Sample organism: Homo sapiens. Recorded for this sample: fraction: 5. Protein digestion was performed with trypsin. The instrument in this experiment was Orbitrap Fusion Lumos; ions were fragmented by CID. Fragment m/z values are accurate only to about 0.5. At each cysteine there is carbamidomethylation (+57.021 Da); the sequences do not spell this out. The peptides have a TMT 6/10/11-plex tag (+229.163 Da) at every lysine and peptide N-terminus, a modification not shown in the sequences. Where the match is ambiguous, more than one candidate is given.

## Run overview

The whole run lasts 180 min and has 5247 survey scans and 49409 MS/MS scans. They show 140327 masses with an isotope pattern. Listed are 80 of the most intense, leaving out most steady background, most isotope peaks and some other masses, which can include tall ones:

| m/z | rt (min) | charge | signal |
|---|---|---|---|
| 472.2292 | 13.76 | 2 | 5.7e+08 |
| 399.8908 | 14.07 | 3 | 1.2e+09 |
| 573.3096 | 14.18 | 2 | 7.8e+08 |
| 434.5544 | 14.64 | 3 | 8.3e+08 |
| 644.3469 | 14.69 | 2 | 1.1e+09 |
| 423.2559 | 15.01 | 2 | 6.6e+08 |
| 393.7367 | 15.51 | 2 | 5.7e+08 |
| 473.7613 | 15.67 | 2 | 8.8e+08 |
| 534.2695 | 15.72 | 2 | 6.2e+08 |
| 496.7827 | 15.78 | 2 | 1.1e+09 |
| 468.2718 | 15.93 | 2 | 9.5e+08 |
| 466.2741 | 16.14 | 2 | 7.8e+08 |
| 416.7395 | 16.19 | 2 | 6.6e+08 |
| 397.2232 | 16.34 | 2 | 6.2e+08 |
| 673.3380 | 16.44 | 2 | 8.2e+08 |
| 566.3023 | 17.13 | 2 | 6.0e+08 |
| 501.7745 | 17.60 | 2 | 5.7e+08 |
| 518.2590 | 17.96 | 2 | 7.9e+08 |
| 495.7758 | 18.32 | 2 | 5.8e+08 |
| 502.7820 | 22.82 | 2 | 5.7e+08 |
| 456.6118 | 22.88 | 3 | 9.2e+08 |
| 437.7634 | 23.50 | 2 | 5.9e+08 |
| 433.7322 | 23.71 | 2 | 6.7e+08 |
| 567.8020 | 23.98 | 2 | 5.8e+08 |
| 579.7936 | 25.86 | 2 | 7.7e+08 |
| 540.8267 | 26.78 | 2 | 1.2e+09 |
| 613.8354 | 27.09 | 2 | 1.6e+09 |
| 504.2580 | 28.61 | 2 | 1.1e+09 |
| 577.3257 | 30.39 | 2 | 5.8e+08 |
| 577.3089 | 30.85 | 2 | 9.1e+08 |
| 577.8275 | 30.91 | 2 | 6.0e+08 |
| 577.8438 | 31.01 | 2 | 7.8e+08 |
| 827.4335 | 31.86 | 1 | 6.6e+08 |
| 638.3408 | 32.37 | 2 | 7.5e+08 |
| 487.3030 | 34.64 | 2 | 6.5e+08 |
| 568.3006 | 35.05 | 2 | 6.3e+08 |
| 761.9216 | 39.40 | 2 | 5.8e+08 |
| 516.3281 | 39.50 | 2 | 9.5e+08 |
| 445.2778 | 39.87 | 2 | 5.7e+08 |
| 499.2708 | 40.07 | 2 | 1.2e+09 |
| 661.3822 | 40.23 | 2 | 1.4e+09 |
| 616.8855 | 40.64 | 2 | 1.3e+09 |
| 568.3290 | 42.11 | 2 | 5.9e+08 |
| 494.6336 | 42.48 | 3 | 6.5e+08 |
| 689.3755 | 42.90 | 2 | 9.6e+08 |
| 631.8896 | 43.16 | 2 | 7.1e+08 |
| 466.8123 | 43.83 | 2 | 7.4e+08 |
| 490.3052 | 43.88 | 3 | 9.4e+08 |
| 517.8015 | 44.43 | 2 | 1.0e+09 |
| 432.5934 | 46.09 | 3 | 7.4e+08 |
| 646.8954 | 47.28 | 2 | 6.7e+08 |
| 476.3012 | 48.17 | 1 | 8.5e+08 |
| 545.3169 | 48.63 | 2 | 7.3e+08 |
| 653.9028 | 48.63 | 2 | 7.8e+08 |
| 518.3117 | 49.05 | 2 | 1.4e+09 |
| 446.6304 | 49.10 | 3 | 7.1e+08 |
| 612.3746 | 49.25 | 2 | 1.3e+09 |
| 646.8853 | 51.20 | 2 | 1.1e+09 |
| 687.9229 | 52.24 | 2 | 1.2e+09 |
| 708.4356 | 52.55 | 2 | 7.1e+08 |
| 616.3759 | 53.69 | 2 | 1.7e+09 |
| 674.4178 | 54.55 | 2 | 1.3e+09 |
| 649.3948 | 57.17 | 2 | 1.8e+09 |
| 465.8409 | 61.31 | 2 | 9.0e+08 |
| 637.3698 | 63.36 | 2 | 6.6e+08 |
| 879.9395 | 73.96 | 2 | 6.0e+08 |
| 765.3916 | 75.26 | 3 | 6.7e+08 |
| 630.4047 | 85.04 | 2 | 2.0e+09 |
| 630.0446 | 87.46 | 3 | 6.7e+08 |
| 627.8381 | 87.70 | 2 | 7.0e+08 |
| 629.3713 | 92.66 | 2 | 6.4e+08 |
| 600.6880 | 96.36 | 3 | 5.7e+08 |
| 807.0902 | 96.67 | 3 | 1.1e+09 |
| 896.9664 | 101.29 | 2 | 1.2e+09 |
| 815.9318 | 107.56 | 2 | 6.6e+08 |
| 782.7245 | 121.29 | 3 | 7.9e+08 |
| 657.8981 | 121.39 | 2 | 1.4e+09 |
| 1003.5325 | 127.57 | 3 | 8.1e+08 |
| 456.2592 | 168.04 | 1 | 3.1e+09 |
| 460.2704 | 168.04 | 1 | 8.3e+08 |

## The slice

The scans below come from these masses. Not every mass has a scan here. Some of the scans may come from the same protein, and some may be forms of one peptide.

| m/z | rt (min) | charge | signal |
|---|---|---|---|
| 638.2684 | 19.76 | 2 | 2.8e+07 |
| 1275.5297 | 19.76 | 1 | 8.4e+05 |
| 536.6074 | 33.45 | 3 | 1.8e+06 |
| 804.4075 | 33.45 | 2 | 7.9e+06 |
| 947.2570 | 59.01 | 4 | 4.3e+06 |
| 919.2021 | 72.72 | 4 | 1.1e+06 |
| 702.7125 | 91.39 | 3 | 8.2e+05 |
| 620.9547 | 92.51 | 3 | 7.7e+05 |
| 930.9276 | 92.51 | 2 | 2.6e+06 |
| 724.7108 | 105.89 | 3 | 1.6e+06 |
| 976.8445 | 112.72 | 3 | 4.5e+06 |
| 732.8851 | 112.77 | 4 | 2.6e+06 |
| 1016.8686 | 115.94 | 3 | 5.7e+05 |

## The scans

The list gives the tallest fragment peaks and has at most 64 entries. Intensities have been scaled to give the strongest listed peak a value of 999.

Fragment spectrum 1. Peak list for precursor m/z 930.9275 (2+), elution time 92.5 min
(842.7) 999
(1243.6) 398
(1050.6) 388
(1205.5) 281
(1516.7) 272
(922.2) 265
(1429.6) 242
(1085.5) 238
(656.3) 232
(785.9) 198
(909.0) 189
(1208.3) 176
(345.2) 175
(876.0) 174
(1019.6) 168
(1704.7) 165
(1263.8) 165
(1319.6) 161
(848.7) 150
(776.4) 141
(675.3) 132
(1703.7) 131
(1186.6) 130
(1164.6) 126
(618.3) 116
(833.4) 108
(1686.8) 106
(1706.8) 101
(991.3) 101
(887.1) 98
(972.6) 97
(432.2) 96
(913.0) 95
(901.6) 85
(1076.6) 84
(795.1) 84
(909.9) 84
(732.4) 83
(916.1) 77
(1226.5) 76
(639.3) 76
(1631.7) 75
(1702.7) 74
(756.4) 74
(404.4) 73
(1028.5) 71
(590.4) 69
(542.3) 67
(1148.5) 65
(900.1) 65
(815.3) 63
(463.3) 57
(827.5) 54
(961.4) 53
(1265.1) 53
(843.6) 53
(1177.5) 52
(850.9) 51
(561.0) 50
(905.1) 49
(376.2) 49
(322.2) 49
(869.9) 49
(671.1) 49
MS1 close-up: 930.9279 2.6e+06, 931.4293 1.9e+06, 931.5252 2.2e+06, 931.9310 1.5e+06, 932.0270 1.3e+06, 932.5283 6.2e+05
Peak identities: y2 +FR at 322.2; y4 +GY at 542.3; y5 +N at 656.3; y8 +WGE at 1028.5; y9 +G at 1085.5; y10 +T at 1186.6; y11 +G at 1243.6; y12 +W at 1429.6; y13 +S at 1516.7; b1 +N(deam) at 345.2; b2 +S at 432.2; b3 +W at 618.3; b4 +G at 675.3; b5 +T at 776.4; b6 +G at 833.4; b7 +W at 1019.6; b8 +G at 1076.6; b9 +E at 1205.5; b10 +N at 1319.6; b13 +GYF at 1686.8; y5-NH3 at 639.3; y11-NH3 at 1226.5; b6-H2O at 815.3; a2 at 404.4; a3 at 590.4; a9 at 1177.5; precursor-H2O^2 at 922.2
Possible peptides: {"N(deam)SWGTGWGENGYFR": "99%"}
Source protein: Dipeptidyl peptidase 1 (CTSC, P53634)

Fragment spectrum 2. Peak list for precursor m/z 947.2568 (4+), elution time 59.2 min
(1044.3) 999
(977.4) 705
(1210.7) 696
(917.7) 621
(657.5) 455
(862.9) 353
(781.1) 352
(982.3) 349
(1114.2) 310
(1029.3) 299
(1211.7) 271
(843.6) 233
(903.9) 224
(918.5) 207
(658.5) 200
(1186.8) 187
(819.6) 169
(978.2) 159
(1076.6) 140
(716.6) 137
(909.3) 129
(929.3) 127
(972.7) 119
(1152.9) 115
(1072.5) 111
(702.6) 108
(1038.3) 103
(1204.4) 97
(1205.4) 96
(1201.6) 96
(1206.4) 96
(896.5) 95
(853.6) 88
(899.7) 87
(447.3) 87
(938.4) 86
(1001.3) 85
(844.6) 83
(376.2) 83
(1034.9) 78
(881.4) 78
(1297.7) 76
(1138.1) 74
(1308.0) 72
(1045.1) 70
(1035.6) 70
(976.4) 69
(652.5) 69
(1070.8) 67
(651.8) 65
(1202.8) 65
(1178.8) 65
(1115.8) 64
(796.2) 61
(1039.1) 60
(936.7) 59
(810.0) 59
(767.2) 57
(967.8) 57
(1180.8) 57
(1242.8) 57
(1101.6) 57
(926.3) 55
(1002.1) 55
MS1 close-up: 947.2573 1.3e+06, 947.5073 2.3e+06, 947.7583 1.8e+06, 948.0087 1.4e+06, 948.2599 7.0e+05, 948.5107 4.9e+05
Peak identities: y1 +K at 376.2; y2 +A at 447.3; y4 +PI at 657.5; y6 +GE at 843.6; y7 +E at 972.7; y9 +TQ at 1201.6; y14^2 at 977.4; y19^2 at 1242.8; y22^3 +NKE at 1029.3; y25^3 +LEE at 1152.9; b4 at 702.6; b8^2 at 716.6; b9^2 +E at 781.1; b12^2 +GSE at 917.7; b16^3 at 819.6; b17^3 +E at 862.9; b18^3 +T at 896.5; b20^3 +QE at 982.3; b22^3 +GE at 1044.3; y4 iso1 at 658.5; y6 iso1 at 844.6; y9 iso1 at 1202.8
Possible peptides: {"TLEENKEEEGSEPPKAETQEGEPIAK": "99%"}
Source protein: Peptidyl-prolyl cis-trans isomerase E (PPIE, Q9UNP9)

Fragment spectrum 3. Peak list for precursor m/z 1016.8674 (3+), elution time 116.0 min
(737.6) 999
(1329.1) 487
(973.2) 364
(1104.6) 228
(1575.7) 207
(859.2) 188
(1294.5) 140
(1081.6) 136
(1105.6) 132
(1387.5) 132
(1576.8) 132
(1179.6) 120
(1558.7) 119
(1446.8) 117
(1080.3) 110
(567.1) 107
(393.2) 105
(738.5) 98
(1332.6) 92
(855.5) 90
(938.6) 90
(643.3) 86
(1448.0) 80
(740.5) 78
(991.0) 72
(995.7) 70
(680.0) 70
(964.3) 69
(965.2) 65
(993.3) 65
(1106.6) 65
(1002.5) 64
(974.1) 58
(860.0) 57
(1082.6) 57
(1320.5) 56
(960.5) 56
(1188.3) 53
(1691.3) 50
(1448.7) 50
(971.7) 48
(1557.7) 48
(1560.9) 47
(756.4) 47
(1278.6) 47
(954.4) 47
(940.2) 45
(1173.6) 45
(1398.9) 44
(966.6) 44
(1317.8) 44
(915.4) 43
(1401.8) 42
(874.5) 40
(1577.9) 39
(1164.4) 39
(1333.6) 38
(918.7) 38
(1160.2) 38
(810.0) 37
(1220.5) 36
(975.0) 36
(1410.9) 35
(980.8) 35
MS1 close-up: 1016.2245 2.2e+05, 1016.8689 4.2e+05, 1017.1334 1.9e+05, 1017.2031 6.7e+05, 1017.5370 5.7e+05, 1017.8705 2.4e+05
Peak identities: y9 at 1104.6; y11 +ID at 1332.6; y13 +QD at 1575.7; y18^2 at 1188.3; y21^2 +PAL at 1329.1; b1 +Y at 393.2; b6^2 at 567.1; b8^2 +PE at 680.0; b9^2 +N(deam) at 737.6; b11^2 +QD at 859.2; b12^2 +I at 915.4; b13^2 +D at 973.2; b18^2 at 1294.5; b20^2 +GE at 1387.5; y13-H2O at 1557.7; y13-NH3 at 1558.7; y18-NH3^2 or y18-H2O^2 at 1179.6; y9 iso1 at 1105.6; y11 iso1 at 1333.6; y13 iso1 at 1576.8
Possible peptides: {"YPALTKPEN(deam)QDIDWTLLEGETR": "98%"}
Source protein: Plastin-3 (PLS3, P13797)

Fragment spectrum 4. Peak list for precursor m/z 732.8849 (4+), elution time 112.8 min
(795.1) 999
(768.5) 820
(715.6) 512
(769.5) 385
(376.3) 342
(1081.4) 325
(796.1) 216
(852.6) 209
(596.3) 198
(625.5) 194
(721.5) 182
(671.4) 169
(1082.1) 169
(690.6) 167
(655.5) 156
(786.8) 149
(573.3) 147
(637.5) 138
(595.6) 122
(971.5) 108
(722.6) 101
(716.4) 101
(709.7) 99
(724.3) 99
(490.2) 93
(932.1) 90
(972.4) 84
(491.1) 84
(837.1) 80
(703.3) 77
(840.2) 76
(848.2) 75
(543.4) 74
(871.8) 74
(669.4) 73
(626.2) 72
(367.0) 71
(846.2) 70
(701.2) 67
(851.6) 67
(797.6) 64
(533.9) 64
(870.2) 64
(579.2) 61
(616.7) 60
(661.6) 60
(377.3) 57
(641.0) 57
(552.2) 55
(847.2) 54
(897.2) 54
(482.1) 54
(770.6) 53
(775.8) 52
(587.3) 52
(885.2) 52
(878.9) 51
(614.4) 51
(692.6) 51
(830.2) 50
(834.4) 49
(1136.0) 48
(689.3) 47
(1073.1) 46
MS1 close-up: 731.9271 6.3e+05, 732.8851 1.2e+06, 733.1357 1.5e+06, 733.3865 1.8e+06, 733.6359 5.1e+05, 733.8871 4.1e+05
Peak identities: y1 +K at 376.3; y12^2 at 795.1; y13^2 +L at 851.6; y17^2 at 1081.4; b5 at 655.5; b6 +I at 768.5; b15^2 at 870.2; b5-H2O at 637.5; y1 iso1 at 377.3; b6 iso1 at 769.5
Possible peptides: {"VGAPTIPDSCLPLGMSQEDNQLK": "90%"}
Source protein: Polyribonucleotide 5'-hydroxyl-kinase Clp1 (CLP1, Q92989)

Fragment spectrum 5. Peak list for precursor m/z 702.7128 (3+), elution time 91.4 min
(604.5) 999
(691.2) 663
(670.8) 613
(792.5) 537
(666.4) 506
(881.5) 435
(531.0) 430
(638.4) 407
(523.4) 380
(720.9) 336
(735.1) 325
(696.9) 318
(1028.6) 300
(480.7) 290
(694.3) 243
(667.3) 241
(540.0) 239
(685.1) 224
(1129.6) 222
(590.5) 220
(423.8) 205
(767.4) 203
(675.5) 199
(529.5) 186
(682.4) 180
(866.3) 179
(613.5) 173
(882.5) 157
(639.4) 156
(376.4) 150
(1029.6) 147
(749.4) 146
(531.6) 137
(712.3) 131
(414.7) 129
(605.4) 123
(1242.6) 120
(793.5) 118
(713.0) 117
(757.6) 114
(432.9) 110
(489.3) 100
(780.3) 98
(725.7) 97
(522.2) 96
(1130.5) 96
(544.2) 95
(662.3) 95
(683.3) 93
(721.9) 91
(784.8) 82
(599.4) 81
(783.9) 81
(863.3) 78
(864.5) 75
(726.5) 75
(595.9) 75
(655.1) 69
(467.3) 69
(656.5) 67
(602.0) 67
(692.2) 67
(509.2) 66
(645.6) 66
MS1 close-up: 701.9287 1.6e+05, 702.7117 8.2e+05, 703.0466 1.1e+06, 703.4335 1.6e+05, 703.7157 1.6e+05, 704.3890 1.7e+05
Peak identities: y1 +K at 376.4; y2 +F at 523.4; y3 +D at 638.4; y4 +E at 767.4; y5 +N at 881.5; y6 +F at 1028.6; y7 +T at 1129.6; y8 +L at 1242.6; y10^2 +PT at 720.9; b3 +IAD at 529.5; b4 +H at 666.4; b6^2 +PT at 432.9; b7^2 +L at 489.3; b8^2 +T at 540.0; b9^2 +F at 613.5; b10^2 +N at 670.8; b11^2 +E at 735.1; b12^2 +D at 792.5; b13^2 +F at 866.3; y4-H2O at 749.4; y5-H2O at 863.3; b8-H2O^2 at 531.0; b9-H2O^2 at 604.5; precursor-H2O^3 at 696.9; y3 iso1 at 639.4; b4 iso1 at 667.3; y6 iso1 at 1029.6; y7 iso1 at 1130.5
Possible peptides: {"IADHPTLTFNEDFK": "99%"}
Source protein: Sorting nexin-7 (SNX7, Q9UNH6)

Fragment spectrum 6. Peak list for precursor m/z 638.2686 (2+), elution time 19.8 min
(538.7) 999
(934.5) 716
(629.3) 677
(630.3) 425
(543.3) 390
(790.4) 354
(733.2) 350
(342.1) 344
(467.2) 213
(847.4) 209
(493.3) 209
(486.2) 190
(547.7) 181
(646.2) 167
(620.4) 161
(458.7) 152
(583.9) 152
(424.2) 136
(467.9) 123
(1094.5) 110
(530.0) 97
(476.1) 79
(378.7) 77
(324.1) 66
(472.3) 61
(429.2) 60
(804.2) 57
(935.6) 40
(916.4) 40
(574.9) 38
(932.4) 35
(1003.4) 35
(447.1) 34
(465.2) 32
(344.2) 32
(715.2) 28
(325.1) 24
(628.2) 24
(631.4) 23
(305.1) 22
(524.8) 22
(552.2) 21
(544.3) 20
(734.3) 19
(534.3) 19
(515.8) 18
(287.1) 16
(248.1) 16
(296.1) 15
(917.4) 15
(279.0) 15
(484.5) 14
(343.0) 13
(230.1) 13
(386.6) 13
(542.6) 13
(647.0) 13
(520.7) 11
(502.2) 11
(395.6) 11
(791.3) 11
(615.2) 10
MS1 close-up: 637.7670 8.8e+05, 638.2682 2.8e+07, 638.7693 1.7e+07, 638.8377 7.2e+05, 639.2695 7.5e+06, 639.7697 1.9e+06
Peak identities: y2 +CY at 342.1; y3 +S at 429.2; y4 +G at 486.2; y5 +C at 646.2; y6 +S at 733.2; y7 +A at 804.2; y8 +Q at 932.4; b1 +N at 344.2; b2 +Q at 472.3; b3 +A at 543.3; b5 +SC at 790.4; b6 +G at 847.4; b7 +S at 934.5; b8 +C at 1094.5; y2-H2O at 324.1; y5-H2O at 628.2; y6-H2O at 715.2; b7-H2O at 916.4; precursor-H2O^2 at 629.3; b3 iso1 at 544.3; y5 iso1 at 647.0; y6 iso1 at 734.3; b5 iso1 at 791.3; b7 iso1 at 935.6
Possible peptides: {"NQASCGSCY": "99%"}
Source protein: Dipeptidyl peptidase 1 (CTSC, P53634)

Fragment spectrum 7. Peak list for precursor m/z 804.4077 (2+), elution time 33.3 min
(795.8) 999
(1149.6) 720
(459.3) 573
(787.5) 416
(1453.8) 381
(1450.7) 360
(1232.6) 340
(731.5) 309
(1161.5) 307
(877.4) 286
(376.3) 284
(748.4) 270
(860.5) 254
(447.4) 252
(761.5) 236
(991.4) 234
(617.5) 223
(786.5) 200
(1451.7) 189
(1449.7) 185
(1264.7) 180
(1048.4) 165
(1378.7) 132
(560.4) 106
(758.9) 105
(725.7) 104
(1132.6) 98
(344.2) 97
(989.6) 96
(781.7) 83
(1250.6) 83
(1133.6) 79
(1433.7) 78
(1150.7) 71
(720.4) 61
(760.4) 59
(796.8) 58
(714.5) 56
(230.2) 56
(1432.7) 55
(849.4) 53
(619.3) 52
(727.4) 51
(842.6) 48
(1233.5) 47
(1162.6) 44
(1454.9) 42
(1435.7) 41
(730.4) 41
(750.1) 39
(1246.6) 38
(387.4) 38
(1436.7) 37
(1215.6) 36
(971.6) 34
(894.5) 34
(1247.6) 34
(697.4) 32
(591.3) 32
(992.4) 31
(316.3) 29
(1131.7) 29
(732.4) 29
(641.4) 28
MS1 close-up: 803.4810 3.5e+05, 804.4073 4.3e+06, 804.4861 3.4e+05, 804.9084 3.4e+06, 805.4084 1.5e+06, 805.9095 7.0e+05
Peak identities: y1 +K at 376.3; y2 +A at 447.4; y3 +L at 560.4; y4 +G at 617.5; y5 +N at 731.5; y6 +E at 860.5; y7 +E at 989.6; y8 +C at 1149.6; y9 +D at 1264.7; b1 +N at 344.2; b2 +D at 459.3; b3 +C at 619.3; b4 +E at 748.4; b5 +E at 877.4; b6 +N at 991.4; b7 +G at 1048.4; b8 +L at 1161.5; b9 +A at 1232.6; y5-NH3 at 714.5; y6-H2O at 842.6; y7-H2O at 971.6; y8-H2O at 1131.7; y8-NH3 at 1132.6; y9-H2O at 1246.6; b4-H2O at 730.4; b9-NH3 at 1215.6; a1 at 316.3; a3 at 591.3; a4 at 720.4; a5 at 849.4; precursor-H2O^2 at 795.8; y5 iso1 at 732.4; b6 iso1 at 992.4; y8 iso1 at 1150.7; b8 iso1 at 1162.6; b9 iso1 at 1233.5
Possible peptides: {"NDCEENGLAK": "99%"}
Source protein: 17S U2 SnRNP complex component HTATSF1 (HTATSF1, O43719)

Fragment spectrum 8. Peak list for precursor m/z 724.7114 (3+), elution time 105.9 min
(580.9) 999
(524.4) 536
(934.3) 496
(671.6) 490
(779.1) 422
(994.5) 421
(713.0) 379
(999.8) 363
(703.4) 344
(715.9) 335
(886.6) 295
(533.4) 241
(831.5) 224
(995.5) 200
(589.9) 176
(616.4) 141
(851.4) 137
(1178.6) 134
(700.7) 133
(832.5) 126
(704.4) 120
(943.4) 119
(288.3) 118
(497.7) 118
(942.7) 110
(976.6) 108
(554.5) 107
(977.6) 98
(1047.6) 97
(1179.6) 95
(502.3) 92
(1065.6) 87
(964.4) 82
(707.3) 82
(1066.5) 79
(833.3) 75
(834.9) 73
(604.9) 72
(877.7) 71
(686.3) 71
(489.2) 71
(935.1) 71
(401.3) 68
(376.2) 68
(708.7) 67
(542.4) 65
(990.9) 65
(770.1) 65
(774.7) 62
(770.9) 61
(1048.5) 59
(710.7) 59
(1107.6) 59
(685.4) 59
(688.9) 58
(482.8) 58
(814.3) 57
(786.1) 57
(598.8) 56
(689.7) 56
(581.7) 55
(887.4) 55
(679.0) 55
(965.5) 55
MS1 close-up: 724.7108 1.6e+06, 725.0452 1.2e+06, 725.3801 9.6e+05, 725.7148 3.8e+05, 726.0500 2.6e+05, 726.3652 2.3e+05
Peak identities: y2 +LR at 288.3; y6 at 700.7; y7 +M at 831.5; b10^2 at 671.6; b16^2 at 999.8; b9-H2O^2 at 604.9; b15-H2O^2 at 934.3; y4 or b3 at 502.3; y15^2 or b14^2 at 886.6; y16^2 or b15^2 at 943.4; y7 iso1 at 832.5
Possible peptides: {"GNTLYVYGEDMTPTLLR": "95%"}
Source protein: Negative elongation factor E (NELFE, P18615)

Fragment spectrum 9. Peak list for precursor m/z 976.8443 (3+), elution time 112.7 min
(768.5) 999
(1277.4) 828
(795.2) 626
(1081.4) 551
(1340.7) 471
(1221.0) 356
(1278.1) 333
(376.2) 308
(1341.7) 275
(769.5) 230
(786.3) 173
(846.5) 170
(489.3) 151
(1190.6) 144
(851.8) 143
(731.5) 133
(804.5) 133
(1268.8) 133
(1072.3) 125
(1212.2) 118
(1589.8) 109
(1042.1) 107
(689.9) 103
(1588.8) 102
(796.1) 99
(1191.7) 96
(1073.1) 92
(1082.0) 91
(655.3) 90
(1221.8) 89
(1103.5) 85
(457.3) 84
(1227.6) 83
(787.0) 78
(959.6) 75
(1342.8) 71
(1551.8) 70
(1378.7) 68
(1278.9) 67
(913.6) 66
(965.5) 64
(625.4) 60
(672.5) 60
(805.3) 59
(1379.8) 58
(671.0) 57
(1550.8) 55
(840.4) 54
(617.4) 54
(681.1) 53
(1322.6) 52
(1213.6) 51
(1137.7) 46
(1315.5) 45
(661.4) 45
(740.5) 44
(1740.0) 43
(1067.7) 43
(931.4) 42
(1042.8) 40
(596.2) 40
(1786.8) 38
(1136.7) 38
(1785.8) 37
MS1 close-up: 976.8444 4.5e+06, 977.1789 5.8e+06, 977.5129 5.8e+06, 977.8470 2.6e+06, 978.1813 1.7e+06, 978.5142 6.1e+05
Same neutral mass as scan 4, at another charge and at about the same time. Shared peaks include scan 4's b5, b6, y1, y12^2, y13^2 and y17^2.
Peak identities: y1 +K at 376.2; y2 +L at 489.3; y3 +Q at 617.4; y4 +N at 731.5; y5 +D at 846.5; y7 +QE at 1103.5; y8 +S at 1190.6; y9^2 +M at 661.4; y10 +G at 1378.7; y10^2 at 689.9; y12 +PL at 1588.8; y12^2 at 795.2; y13^2 +L at 851.8; y14^2 +C at 931.4; y17^2 +PDS at 1081.4; y18^2 +I at 1137.7; b3 +VGA at 457.3; b5 +PT at 655.3; b6 +I at 768.5; b9 +PDS at 1067.7; b11 +CL at 1340.7; b11^2 at 671.0; b13 +PL at 1550.8; b14^2 +G at 804.5; b16^2 +MS at 913.6; b18^2 +QE at 1042.1; b21^2 +DNQ at 1221.0; b22^2 +L at 1277.4; b11-H2O at 1322.6; b14-H2O at 1589.8; a6 at 740.5; b10 or y20-H2O^2 at 1227.6; b6 iso1 at 769.5; y8 iso1 at 1191.7; b11 iso1 at 1341.7; y10 iso1 at 1379.8
Possible peptides: {"VGAPTIPDSCLPLGMSQEDNQLK": "99%"}
Source protein: Polyribonucleotide 5'-hydroxyl-kinase Clp1 (CLP1, Q92989)

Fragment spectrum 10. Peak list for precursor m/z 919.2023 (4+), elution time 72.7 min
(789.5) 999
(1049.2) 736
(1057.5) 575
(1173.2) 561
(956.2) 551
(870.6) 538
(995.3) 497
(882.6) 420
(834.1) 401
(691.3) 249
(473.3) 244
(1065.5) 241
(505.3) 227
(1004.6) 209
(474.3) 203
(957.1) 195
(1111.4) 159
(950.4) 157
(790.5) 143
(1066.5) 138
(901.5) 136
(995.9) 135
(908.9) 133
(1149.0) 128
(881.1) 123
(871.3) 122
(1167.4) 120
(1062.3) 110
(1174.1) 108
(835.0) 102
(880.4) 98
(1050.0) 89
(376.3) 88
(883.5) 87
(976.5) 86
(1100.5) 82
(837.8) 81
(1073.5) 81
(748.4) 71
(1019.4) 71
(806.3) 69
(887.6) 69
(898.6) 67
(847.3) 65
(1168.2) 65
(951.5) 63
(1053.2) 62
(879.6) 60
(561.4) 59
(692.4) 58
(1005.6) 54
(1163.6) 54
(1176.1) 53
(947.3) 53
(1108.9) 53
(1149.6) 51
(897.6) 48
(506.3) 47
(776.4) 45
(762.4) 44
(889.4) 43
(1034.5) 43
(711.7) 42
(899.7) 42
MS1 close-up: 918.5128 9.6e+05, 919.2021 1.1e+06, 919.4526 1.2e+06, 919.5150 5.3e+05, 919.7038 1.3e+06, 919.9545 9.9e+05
Peak identities: y1 +K at 376.3; y2 +E at 505.3; y4 +AD at 691.3; y5 +D at 806.3; y7 +VE at 1034.5; y8 +E at 1163.6; y10^2 +GK at 789.5; y12^2 +AD at 882.6; y14^2 +ED at 1004.6; y17^3 +KED at 870.6; y18^3 +D at 908.9; y20^3 +SD at 976.5; y23^3 +FEE at 1111.4; b4 at 748.4; b6 +SD at 950.4; b7 +D at 1065.5; b9^2 +KE at 776.4; b10^2 +D at 834.1; b11^2 +E at 898.6; b12^2 +D at 956.2; b14^2 +AD at 1049.2; b17^3 +GKE at 881.1; b20^3 +VED at 995.3; b22^3 +AD at 1057.5; b23^3 +E at 1100.5; y15^2 or y22^3 at 1062.3; y2 iso1 at 506.3; y4 iso1 at 692.4; b6 iso1 at 951.5; b7 iso1 at 1066.5
Possible peptides: {"LFEESDDKEDEDADGKEVEDADEK": "99%"}
Source protein: 17S U2 SnRNP complex component HTATSF1 (HTATSF1, O43719)

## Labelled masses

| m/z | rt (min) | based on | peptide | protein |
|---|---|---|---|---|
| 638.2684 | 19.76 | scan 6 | NQASCGSCY | CTSC |
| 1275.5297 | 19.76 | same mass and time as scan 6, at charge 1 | NQASCGSCY | CTSC |
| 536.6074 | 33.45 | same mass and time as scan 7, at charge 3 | NDCEENGLAK | HTATSF1 |
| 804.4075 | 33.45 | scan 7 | NDCEENGLAK | HTATSF1 |
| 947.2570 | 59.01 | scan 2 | TLEENKEEEGSEPPKAETQEGEPIAK | PPIE |
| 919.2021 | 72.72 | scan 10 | LFEESDDKEDEDADGKEVEDADEK | HTATSF1 |
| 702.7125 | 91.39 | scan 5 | IADHPTLTFNEDFK | SNX7 |
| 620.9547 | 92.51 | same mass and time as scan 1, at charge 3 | N(deam)SWGTGWGENGYFR | CTSC |
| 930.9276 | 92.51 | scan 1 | N(deam)SWGTGWGENGYFR | CTSC |
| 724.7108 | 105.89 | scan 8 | GNTLYVYGEDMTPTLLR | NELFE |
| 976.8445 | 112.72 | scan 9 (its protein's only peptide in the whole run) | VGAPTIPDSCLPLGMSQEDNQLK | CLP1 (rests on one peptide) |
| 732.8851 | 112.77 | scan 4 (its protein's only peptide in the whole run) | VGAPTIPDSCLPLGMSQEDNQLK | CLP1 (rests on one peptide) |
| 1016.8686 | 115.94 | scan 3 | YPALTKPEN(deam)QDIDWTLLEGETR | PLS3 |

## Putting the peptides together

- Scans 1 and 6: 2 peptides of Dipeptidyl peptidase 1 (CTSC, P53634). These scans cover residues 251-259 and 427-440 of its 463 residues.
- Scans 7 and 10: 2 peptides of 17S U2 SnRNP complex component HTATSF1 (HTATSF1, O43719). These scans cover residues 510-519 and 672-695 of its 755 residues.